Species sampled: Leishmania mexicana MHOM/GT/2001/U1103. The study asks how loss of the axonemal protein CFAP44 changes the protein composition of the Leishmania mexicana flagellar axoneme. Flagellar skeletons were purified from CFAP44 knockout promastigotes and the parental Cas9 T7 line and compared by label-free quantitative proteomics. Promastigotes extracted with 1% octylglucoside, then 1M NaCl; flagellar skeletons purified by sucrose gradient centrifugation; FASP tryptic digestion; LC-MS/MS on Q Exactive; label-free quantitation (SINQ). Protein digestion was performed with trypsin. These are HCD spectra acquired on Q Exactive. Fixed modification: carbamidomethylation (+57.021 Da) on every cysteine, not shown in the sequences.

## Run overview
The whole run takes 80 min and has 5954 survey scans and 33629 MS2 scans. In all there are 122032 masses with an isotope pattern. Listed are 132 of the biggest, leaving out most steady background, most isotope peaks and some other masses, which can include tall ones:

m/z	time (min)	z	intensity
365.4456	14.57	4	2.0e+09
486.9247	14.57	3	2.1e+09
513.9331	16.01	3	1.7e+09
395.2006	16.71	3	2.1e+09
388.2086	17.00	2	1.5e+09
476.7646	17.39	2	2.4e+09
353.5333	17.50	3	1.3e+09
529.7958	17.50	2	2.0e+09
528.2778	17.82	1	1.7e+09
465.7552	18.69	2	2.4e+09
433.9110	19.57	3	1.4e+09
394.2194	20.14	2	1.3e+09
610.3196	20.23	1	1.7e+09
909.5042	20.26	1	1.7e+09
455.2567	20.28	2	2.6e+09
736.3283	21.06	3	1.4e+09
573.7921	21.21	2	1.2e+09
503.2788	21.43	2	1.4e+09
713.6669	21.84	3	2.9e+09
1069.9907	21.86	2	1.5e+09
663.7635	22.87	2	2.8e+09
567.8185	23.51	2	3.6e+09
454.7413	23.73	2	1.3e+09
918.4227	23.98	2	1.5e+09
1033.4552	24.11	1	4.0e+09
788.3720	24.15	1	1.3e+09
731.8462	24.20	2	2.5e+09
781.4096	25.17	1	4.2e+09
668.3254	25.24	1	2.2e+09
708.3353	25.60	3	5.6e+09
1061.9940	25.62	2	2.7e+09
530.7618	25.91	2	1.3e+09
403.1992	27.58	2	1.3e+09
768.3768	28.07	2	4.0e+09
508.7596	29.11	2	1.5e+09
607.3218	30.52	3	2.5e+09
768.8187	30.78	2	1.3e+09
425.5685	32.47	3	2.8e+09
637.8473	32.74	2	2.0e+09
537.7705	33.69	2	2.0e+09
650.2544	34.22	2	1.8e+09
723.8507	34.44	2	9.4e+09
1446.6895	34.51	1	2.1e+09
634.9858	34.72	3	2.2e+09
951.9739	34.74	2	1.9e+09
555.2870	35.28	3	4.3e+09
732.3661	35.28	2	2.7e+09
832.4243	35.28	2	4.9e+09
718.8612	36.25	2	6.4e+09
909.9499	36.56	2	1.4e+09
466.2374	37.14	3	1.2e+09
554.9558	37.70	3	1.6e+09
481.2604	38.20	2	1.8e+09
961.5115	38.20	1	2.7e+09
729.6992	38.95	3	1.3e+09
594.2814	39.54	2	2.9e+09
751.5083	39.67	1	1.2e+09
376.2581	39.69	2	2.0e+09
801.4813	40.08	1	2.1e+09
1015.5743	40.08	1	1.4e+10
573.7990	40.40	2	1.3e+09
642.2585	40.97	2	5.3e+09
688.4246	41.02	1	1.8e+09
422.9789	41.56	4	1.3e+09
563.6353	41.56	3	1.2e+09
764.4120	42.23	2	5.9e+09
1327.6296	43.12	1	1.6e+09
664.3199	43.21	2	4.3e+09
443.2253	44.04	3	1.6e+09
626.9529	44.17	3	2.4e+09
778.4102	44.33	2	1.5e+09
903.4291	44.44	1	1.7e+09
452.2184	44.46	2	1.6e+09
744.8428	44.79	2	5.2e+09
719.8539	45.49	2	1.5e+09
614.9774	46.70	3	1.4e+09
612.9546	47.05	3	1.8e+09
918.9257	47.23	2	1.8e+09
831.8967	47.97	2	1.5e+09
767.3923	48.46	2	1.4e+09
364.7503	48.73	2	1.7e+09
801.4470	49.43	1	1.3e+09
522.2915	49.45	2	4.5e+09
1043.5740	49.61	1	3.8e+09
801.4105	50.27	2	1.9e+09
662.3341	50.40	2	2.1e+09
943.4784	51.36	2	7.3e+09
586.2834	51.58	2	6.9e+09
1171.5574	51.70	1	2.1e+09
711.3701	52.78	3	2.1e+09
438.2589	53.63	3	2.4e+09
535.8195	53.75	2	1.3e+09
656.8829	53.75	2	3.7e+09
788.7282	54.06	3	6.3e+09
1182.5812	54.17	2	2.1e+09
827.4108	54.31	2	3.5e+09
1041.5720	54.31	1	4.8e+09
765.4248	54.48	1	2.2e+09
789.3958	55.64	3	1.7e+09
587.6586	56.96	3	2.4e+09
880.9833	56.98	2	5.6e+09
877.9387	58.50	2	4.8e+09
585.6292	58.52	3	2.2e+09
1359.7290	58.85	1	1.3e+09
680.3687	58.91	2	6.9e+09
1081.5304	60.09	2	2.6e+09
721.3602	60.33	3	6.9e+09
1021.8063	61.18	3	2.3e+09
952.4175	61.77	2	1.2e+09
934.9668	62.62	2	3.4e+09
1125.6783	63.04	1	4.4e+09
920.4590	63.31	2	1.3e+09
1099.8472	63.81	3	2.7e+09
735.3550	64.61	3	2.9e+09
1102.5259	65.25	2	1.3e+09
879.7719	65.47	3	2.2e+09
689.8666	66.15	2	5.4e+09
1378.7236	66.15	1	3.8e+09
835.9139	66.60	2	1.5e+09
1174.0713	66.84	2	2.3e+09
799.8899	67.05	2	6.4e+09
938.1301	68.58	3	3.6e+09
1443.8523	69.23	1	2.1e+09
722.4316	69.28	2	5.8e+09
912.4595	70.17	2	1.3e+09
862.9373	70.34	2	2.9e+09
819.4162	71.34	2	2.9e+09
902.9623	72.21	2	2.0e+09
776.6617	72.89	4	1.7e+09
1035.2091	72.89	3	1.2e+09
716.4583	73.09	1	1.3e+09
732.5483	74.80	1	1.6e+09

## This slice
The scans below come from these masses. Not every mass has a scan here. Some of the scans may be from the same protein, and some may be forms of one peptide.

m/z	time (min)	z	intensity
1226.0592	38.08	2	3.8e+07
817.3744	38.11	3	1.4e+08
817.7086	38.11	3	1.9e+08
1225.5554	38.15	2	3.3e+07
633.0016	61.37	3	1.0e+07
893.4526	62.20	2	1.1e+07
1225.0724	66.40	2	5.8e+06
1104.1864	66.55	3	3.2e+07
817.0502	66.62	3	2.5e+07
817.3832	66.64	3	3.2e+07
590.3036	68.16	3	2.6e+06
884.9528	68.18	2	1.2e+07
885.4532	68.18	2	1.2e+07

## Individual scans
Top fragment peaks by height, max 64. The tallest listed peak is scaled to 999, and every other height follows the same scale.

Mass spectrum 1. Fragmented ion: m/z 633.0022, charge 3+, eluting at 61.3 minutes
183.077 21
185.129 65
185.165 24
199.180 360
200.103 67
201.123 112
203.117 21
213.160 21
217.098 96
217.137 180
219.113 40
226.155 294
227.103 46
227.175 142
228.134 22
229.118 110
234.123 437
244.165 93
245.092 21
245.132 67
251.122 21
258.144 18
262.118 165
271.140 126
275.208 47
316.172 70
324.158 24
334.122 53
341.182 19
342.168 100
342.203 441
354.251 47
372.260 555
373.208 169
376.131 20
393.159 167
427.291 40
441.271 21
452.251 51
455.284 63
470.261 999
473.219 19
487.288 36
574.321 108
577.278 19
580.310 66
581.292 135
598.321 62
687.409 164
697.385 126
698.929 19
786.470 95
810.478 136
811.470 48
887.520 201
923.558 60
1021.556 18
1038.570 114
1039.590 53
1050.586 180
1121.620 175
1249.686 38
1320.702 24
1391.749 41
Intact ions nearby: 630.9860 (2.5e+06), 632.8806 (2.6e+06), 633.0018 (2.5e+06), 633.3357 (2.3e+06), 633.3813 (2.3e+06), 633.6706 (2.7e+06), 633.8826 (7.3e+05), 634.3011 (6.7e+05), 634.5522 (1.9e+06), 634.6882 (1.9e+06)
Interpretation: NFMIAAQAYTVLSDPKK [very high]
Protein: Heat shock protein-like protein (LMXM_31_1940, E9B2X2)
Peaks accounted for: y2 +KK at 275.21, y3 +P at 372.26, y4 +D at 487.29, y5 +S at 574.32, y6 +L at 687.41, y7 +V at 786.47, y8 +T at 887.52, y9 +Y at 1050.59, y10 +A at 1121.62, y11 +Q at 1249.69, y12 +A at 1320.70, y13 +A at 1391.75, b2 +NF at 262.12, b3 +M at 393.16, b5 +IA at 577.28, y3-H2O at 354.25, y4-NH3 at 470.26, b2-NH3 at 245.09, b3-NH3 at 376.13, a2 at 234.12, IA internal at 185.13, VL-CO internal at 185.17, AQ internal at 200.10, TV internal at 201.12, VL internal at 213.16, MI-CO internal at 217.14, PK internal at 226.16, MI internal at 245.13, AAQ internal at 271.14, DPK internal at 341.18
Looks chimeric with: LLDLLVQPPEK, 2+, precursor 632.88. Ions: b2 at 227.18, b3 at 342.20, y3 at 373.21, b4 at 455.28, y5 at 598.32, y6 at 697.39, y7 at 810.48, y8 at 923.56

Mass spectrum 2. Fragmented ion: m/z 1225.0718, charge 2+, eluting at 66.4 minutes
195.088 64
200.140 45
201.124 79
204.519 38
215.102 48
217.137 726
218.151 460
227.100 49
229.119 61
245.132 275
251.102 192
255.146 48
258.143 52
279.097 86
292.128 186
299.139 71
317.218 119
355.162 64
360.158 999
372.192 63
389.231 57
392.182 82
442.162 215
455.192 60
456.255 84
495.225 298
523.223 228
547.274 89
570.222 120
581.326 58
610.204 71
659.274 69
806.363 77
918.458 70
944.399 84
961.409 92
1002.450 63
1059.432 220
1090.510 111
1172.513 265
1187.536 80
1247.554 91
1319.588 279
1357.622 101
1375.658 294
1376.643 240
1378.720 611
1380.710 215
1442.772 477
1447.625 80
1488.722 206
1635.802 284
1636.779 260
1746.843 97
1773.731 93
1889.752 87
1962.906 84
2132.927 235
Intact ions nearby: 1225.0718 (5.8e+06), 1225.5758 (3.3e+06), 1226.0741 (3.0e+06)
Interpretation: MIDYYQFLGLDRQSGDDDVAK [very high]
Protein: Heat shock protein-like protein (LMXM_31_1940, E9B2X2)
Peaks accounted for: y2 +AK at 218.15, y3 +V at 317.22, y5 +DD at 547.27, y8 +SGD at 806.36, y10 +RQ at 1090.51, y13 +GLD at 1375.66, y14 +L at 1488.72, y15 +F at 1635.80, b2 +MI at 245.13, b3 +D at 360.16, b4 +Y at 523.22, b7 +YQF at 961.41, b18 at 2132.93, y2-H2O at 200.14, y2-NH3 at 201.12, y11-H2O at 1187.54, y13-H2O at 1357.62, y16-NH3 at 1746.84, b7-NH3 at 944.40, a2 at 217.14, a4 at 495.23, DV internal at 215.10, ID internal at 229.12, DY-CO internal at 251.10, DY internal at 279.10, YQ internal at 292.13, IDY internal at 392.18, DYY internal at 442.16, YYQ internal at 455.19, DYYQ internal at 570.22

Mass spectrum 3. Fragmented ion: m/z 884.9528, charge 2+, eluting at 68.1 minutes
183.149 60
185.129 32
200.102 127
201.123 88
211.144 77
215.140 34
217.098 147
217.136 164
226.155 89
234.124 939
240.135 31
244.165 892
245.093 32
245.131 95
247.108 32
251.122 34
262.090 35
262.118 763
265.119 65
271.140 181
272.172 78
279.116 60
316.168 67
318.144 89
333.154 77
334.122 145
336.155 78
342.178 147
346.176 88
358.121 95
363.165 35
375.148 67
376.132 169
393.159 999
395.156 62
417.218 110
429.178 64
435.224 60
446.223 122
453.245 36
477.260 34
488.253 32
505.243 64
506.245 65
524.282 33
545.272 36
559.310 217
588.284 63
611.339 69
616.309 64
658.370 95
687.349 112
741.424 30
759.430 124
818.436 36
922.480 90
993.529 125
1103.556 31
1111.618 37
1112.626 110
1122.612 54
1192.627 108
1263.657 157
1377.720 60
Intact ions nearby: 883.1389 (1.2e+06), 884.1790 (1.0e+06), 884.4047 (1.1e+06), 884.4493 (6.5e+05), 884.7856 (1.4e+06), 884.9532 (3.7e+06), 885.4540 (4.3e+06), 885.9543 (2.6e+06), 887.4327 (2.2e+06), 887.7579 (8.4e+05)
Relative to scan 1, the neutral mass is about 128.09 Da lighter. Recurring here: scan 1's b2 and b3. Moved by the same mass: scan 1's y3 to 244.17 (y2 here), y5 to 446.22 (y4 here), y6 to 559.31 (y5 here), y7 to 658.37 (y6 here), y8 to 759.43 (y7 here).
Interpretation: NFMIAAQAYTVLSDPK [very high]
Protein: Heat shock protein-like protein (LMXM_31_1940, E9B2X2)
Peaks accounted for: y2 +PK at 244.17, y4 +SD at 446.22, y5 +L at 559.31, y6 +V at 658.37, y7 +T at 759.43, y8 +Y at 922.48, y9 +A at 993.53, y11 +AQ at 1192.63, y12 +A at 1263.66, b2 +NF at 262.12, b3 +M at 393.16, b4 +I at 506.25, y2-H2O at 226.16, y7-H2O at 741.42, y9-H2O 2+ at 488.25, y10-H2O at 1103.56, b2-NH3 at 245.09, b3-H2O at 375.15, b3-NH3 at 376.13, a2 at 234.12, IA internal at 185.13, AQ internal at 200.10, TV internal at 201.12, MI-CO internal at 217.14, MI internal at 245.13, YT-H2O internal at 247.11, FM-CO internal at 251.12, YT internal at 265.12, AAQ internal at 271.14, FM internal at 279.12, MIA internal at 316.17, AYT-H2O internal at 318.14, AYT internal at 336.16, AAQA internal at 342.18, QAY internal at 363.17, AYTV internal at 435.22

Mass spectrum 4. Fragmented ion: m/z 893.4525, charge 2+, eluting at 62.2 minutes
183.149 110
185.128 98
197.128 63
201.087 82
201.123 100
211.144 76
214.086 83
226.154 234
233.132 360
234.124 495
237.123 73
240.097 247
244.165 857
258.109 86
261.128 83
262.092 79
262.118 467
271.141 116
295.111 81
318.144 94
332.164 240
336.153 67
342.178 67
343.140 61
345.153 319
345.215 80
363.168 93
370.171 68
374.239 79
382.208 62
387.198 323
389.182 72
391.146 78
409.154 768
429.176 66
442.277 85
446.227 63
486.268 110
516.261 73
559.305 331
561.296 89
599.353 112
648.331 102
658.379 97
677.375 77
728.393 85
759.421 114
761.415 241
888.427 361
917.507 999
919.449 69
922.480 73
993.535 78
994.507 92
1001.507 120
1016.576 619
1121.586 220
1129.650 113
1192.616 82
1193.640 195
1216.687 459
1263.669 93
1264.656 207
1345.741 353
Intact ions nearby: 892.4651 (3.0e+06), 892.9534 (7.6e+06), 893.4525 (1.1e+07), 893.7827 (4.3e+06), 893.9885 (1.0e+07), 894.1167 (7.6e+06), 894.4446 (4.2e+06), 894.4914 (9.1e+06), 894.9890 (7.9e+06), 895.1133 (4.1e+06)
Interpretation: NFM[Oxidation]IAAQAYTVLSDPK via the M+1 peak [very high]
Protein: Heat shock protein-like protein (LMXM_31_1940, E9B2X2)
Peaks accounted for: y2 +PK at 244.17, y4 +SD at 446.23, y5 +L at 559.31, y6 +V at 658.38, y7 +T at 759.42, y8 +Y at 922.48, y9 +A at 993.54, y10 +Q at 1121.59, y10 2+ at 561.30, y11 +A at 1192.62, y12 +A at 1263.67, b2 +NF at 262.12, b3 +M[Oxidation] at 409.15, y2-H2O at 226.15, b3-CH4SO at 345.15, b3-H2O at 391.15, a2 at 234.12, AAQ internal at 271.14, AYT-H2O internal at 318.14, M[Oxidation]IA internal at 332.16, AYT internal at 336.15, AAQA internal at 342.18, QAY internal at 363.17

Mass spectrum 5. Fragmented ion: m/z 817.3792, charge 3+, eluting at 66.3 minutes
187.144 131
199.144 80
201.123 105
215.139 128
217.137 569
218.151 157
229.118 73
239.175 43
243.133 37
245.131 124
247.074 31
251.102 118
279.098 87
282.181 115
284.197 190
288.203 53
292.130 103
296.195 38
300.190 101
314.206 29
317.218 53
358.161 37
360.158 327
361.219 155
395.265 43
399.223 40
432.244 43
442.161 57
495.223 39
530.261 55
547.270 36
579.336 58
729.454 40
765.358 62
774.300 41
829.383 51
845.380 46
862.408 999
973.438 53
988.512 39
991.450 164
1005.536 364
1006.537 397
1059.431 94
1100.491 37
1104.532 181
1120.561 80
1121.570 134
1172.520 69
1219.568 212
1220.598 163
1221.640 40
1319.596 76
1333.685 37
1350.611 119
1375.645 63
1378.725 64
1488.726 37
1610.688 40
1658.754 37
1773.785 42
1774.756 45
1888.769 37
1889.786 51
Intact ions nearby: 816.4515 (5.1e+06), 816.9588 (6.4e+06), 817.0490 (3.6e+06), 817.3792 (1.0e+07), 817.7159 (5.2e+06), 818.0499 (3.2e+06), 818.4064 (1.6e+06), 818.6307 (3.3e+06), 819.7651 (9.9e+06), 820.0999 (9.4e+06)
Interpretation: MIDYYQ[Deamidated]FLGLDRQSGDDDVAK [very low] / MIDYYQFLGLDRQSGDDDVAK via the M+1 peak [very low]
Protein: Heat shock protein-like protein (LMXM_31_1940, E9B2X2), if the peptide is right
Peaks accounted for (best match): y2 +AK at 218.15, y3 +V at 317.22, y4 +D at 432.24, y5 +D at 547.27, y13 at 1375.65, y14 +L at 1488.73, b2 +MI at 245.13, b3 +D at 360.16, y2-NH3 at 201.12, y3-NH3 at 300.19, a2 at 217.14, LGL internal at 284.20, LGLD internal at 399.22, DYY internal at 442.16

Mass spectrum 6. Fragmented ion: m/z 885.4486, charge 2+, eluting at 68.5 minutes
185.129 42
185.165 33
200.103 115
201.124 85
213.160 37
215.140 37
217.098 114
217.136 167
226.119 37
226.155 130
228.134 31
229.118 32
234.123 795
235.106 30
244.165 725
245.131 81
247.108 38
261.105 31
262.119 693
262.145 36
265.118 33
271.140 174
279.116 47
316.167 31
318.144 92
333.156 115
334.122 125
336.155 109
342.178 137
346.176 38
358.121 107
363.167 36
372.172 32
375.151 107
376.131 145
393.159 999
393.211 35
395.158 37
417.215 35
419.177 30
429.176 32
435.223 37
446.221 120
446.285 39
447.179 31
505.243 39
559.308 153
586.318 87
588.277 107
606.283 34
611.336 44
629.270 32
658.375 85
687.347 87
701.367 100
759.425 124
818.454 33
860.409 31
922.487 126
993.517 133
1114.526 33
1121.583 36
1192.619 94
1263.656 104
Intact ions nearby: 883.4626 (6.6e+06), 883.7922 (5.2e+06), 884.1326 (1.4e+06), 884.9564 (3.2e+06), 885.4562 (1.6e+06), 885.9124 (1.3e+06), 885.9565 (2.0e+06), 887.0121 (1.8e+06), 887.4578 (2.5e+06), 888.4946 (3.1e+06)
Interpretation: NFMIAAQAYTVLSDPK via the M+1 peak [very high]
Protein: Heat shock protein-like protein (LMXM_31_1940, E9B2X2)
Peaks accounted for: y2 +PK at 244.17, y4 +SD at 446.22, y5 +L at 559.31, y6 +V at 658.38, y7 +T at 759.43, y8 +Y at 922.49, y9 +A at 993.52, y10 +Q at 1121.58, y11 +A at 1192.62, y12 +A at 1263.66, b2 +NF at 262.12, b3 +M at 393.16, y2-H2O at 226.16, b3-H2O at 375.15, b3-NH3 at 376.13, a2 at 234.12, IA internal at 185.13, VL-CO internal at 185.17, AQ internal at 200.10, TV internal at 201.12, VL internal at 213.16, MI-CO internal at 217.14, AY internal at 235.11, MI internal at 245.13, YT-H2O internal at 247.11, YT internal at 265.12, AAQ internal at 271.14, FM internal at 279.12, MIA internal at 316.17, AYT-H2O internal at 318.14, AYT internal at 336.16, AAQA internal at 342.18, QAY internal at 363.17, AYTV internal at 435.22

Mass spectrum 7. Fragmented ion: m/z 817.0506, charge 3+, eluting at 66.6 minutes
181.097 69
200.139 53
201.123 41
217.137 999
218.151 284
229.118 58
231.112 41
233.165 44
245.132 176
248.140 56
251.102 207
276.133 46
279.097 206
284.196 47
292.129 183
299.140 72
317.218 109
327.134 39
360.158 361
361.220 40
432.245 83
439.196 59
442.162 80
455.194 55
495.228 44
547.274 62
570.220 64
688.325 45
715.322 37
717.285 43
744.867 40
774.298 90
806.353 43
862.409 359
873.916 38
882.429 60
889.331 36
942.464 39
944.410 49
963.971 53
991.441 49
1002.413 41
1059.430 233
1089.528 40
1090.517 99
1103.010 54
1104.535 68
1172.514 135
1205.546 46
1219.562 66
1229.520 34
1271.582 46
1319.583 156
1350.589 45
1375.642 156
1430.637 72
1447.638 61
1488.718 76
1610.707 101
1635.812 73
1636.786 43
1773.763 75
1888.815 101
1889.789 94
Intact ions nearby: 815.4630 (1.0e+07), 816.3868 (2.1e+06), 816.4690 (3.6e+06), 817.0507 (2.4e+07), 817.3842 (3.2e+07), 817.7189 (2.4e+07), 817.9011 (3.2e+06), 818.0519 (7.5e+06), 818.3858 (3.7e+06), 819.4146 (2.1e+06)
Same neutral mass as scan 2, in a different charge state and at about the same time. Shared peaks include that scan's y2, y3, y5, y8, y10, y13, y14 and y15.
Interpretation: MIDYYQFLGLDRQSGDDDVAK [very high]
Protein: Heat shock protein-like protein (LMXM_31_1940, E9B2X2)
Peaks accounted for: y2 +AK at 218.15, y3 +V at 317.22, y4 +D at 432.25, y5 +D at 547.27, y8 +SGD at 806.35, y10 +RQ at 1090.52, y11 +D at 1205.55, y13 +GL at 1375.64, y13 2+ at 688.33, y14 +L at 1488.72, y14 2+ at 744.87, y15 +F at 1635.81, y16 2+ +Q at 882.43, y17 2+ +Y at 963.97, y19 2+ +DY at 1103.01, b2 +MI at 245.13, b3 +D at 360.16, y2-H2O at 200.14, y2-NH3 at 201.12, y16-NH3 2+ at 873.92, a2 at 217.14, ID internal at 229.12, QF-CO internal at 248.14, DY-CO internal at 251.10, QF internal at 276.13, DY internal at 279.10, LGL internal at 284.20, YQ internal at 292.13, YY-CO internal at 299.14, YY internal at 327.13, YQF internal at 439.20, DYY internal at 442.16, YYQ internal at 455.19, DYYQ internal at 570.22

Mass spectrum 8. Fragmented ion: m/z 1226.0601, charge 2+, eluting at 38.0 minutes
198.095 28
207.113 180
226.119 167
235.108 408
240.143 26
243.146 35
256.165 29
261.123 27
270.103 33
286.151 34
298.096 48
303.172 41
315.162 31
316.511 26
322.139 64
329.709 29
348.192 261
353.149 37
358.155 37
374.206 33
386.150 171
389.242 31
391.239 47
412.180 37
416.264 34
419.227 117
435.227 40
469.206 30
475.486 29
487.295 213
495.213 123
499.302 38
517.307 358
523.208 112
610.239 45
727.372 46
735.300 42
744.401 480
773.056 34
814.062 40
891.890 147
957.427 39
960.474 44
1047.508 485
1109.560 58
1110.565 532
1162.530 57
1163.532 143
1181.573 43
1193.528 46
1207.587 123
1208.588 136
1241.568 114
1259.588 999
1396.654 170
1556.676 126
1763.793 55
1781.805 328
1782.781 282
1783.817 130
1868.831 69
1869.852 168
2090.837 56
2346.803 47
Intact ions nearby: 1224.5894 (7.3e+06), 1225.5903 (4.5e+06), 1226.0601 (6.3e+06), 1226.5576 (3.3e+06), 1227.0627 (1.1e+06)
Interpretation: YALAYSPQCHPDSTDQEALQR via the M+1 peak [very high]
Protein: Heat shock protein-like protein (LMXM_31_1940, E9B2X2)
Peaks accounted for: y2 +QR at 303.17, y3 +L at 416.26, y4 +A at 487.30, y6 +QE at 744.40, y8 +TD at 960.47, y9 +S at 1047.51, y10 +D at 1162.53, y11 +P at 1259.59, y12 +H at 1396.65, y13 +C at 1556.68, y15 +PQ at 1781.81, y16 +S at 1868.83, b2 +YA at 235.11, b3 +L at 348.19, b4 +A at 419.23, y2-NH3 at 286.15, y6-NH3 at 727.37, y11-H2O at 1241.57, y15-H2O at 1763.79, a2 at 207.11, PQ internal at 226.12, ALA internal at 256.17, CH-CO internal at 270.10, CH internal at 298.10, AYS internal at 322.14, PQC internal at 386.15, LAYS internal at 435.23, PQCH internal at 523.21, y10 13C at 1163.53

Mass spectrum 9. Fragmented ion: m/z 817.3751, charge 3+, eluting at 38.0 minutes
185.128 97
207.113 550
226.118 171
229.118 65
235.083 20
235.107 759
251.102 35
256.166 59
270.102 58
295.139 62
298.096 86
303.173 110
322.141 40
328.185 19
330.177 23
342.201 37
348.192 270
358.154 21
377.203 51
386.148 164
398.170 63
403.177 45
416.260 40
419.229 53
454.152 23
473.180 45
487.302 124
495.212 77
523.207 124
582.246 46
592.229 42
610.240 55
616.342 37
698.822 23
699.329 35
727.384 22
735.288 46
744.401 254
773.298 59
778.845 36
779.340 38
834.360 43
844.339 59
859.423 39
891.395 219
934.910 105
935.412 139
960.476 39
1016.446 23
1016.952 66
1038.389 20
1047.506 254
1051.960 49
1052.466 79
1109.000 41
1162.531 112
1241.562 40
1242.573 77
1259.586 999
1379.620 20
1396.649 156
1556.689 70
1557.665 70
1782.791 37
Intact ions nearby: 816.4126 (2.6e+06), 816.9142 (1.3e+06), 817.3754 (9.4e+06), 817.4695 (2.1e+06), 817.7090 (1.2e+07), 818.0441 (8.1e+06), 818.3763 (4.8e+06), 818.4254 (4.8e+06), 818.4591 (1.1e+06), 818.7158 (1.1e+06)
Interpretation: YALAYSPQCHPDSTDQEALQR [very high]
Protein: Heat shock protein-like protein (LMXM_31_1940, E9B2X2)
Peaks accounted for: y2 +QR at 303.17, y3 +L at 416.26, y4 +A at 487.30, y5 +E at 616.34, y6 +Q at 744.40, y7 +D at 859.42, y8 +T at 960.48, y9 +S at 1047.51, y10 +D at 1162.53, y11 +P at 1259.59, y12 +H at 1396.65, y12 2+ at 698.82, y13 +C at 1556.69, y13 2+ at 778.85, y15 2+ +PQ at 891.40, y16 2+ +S at 934.91, y17 2+ +Y at 1016.45, y18 2+ +A at 1051.96, b2 +YA at 235.11, b3 +L at 348.19, b4 +A at 419.23, y6-NH3 at 727.38, y11-H2O at 1241.56, y11-NH3 at 1242.57, y12-NH3 at 1379.62, y14-NH3 2+ at 834.36, b3-H2O at 330.18, a2 at 207.11, AL internal at 185.13, PQ internal at 226.12, YS internal at 251.10, ALA internal at 256.17, CH-CO internal at 270.10, CH internal at 298.10, AYS internal at 322.14, PQC internal at 386.15, SPQC internal at 473.18, PQCH internal at 523.21, PQCHPD internal at 735.29, y12 2+ 13C at 699.33, y13 2+ 13C at 779.34, y16 2+ 13C at 935.41, y18 2+ 13C at 1052.47

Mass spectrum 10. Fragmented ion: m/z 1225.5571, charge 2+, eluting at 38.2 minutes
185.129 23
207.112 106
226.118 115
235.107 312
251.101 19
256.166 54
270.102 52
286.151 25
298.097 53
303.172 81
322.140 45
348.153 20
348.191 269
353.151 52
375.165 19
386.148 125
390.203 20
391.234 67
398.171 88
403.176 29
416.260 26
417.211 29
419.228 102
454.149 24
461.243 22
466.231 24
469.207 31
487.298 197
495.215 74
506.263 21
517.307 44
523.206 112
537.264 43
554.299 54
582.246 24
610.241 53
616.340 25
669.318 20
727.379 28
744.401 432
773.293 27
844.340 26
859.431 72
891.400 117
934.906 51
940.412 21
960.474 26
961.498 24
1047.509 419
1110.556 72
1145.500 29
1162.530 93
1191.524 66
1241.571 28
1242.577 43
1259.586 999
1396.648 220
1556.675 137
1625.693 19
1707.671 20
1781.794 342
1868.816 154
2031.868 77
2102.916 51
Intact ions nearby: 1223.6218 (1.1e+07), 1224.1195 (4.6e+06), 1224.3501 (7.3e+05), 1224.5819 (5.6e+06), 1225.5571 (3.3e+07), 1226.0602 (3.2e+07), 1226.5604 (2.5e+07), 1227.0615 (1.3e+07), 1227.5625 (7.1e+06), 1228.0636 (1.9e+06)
The same neutral mass as scan 9, at another charge and at about the same time. Shared peaks include that scan's y8, y9, y10, y11, y12, y13, y15 2+ and y16 2+.
Interpretation: YALAYSPQCHPDSTDQEALQR [very high]
Protein: Heat shock protein-like protein (LMXM_31_1940, E9B2X2)
Peaks accounted for: y3 +LQR at 416.26, y4 +A at 487.30, y5 +E at 616.34, y6 +Q at 744.40, y7 +D at 859.43, y8 +T at 960.47, y9 +S at 1047.51, y10 +D at 1162.53, y11 +P at 1259.59, y12 +H at 1396.65, y13 +C at 1556.68, y15 +PQ at 1781.79, y15 2+ at 891.40, y16 +S at 1868.82, y16 2+ at 934.91, y17 +Y at 2031.87, y18 +A at 2102.92, b2 +YA at 235.11, b3 +L at 348.19, b4 +A at 419.23, b6 +YS at 669.32, b10 at 1191.52, y2-NH3 at 286.15, y6-NH3 at 727.38, y10-NH3 at 1145.50, y11-H2O at 1241.57, a2 at 207.11, a4 at 391.23, AL internal at 185.13, PQ internal at 226.12, YS internal at 251.10, ALA internal at 256.17, CH-CO internal at 270.10, CH internal at 298.10, AYS internal at 322.14, YSP internal at 348.15, PQC internal at 386.15, PQCH internal at 523.21, y11-H2O 13C at 1242.58

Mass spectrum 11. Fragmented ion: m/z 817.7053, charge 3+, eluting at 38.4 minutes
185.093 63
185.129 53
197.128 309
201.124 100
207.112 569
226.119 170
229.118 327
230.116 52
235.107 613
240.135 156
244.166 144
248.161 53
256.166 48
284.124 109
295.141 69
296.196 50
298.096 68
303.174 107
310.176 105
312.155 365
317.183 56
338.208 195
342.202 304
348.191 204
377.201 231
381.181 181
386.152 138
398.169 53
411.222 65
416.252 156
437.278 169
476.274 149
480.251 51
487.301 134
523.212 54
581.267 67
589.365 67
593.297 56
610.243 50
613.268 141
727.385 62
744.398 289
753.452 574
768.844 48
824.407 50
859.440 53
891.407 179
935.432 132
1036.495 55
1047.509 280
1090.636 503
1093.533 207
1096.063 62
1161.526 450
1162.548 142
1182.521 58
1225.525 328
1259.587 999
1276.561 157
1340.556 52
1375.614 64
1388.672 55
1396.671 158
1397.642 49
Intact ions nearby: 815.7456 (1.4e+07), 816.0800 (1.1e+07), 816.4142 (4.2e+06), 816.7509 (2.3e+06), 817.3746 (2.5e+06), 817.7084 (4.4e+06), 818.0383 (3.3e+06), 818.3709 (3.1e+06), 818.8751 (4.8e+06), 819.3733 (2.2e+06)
Interpretation: YALAYSPQCHPDSTDQEALQR via the M+1 peak [very high]
Protein: Heat shock protein-like protein (LMXM_31_1940, E9B2X2)
Peaks accounted for: y2 +QR at 303.17, y4 +AL at 487.30, y6 +QE at 744.40, y7 +D at 859.44, y9 +ST at 1047.51, y10 +D at 1162.55, y11 +P at 1259.59, y12 +H at 1396.67, y15 2+ +PQC at 891.41, b2 +YA at 235.11, b3 +L at 348.19, y6-NH3 at 727.39, a2 at 207.11, ALA internal at 256.17, PQC internal at 386.15, PQCH internal at 523.21

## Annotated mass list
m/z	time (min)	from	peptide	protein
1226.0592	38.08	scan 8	YALAYSPQCHPDSTDQEALQR via the M+1 peak	Heat shock protein-like protein (E9B2X2)
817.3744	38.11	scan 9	YALAYSPQCHPDSTDQEALQR	Heat shock protein-like protein (E9B2X2)
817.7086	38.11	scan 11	YALAYSPQCHPDSTDQEALQR via the M+1 peak	Heat shock protein-like protein (E9B2X2)
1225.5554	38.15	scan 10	YALAYSPQCHPDSTDQEALQR	Heat shock protein-like protein (E9B2X2)
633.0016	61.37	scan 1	NFMIAAQAYTVLSDPKK	Heat shock protein-like protein (E9B2X2)
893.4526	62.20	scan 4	NFM[Oxidation]IAAQAYTVLSDPK via the M+1 peak	Heat shock protein-like protein (E9B2X2)
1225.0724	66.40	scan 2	MIDYYQFLGLDRQSGDDDVAK	Heat shock protein-like protein (E9B2X2)
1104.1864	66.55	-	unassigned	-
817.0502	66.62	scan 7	MIDYYQFLGLDRQSGDDDVAK	Heat shock protein-like protein (E9B2X2)
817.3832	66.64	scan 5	MIDYYQ[Deamidated]FLGLDRQSGDDDVAK (only a guess)	Heat shock protein-like protein (E9B2X2), if the peptide is right
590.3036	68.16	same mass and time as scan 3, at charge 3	NFMIAAQAYTVLSDPK	Heat shock protein-like protein (E9B2X2)
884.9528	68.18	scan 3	NFMIAAQAYTVLSDPK	Heat shock protein-like protein (E9B2X2)
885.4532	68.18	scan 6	NFMIAAQAYTVLSDPK via the M+1 peak	Heat shock protein-like protein (E9B2X2)

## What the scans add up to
- Scans 1, 2, 3, 4, 6, 7, 8, 9, 10 and 11: 4 peptides of Heat shock protein-like protein (LMXM_31_1940, E9B2X2). These scans cover residues 1-21 and 26-63 of its 323 residues. Scan 5 may belong here too.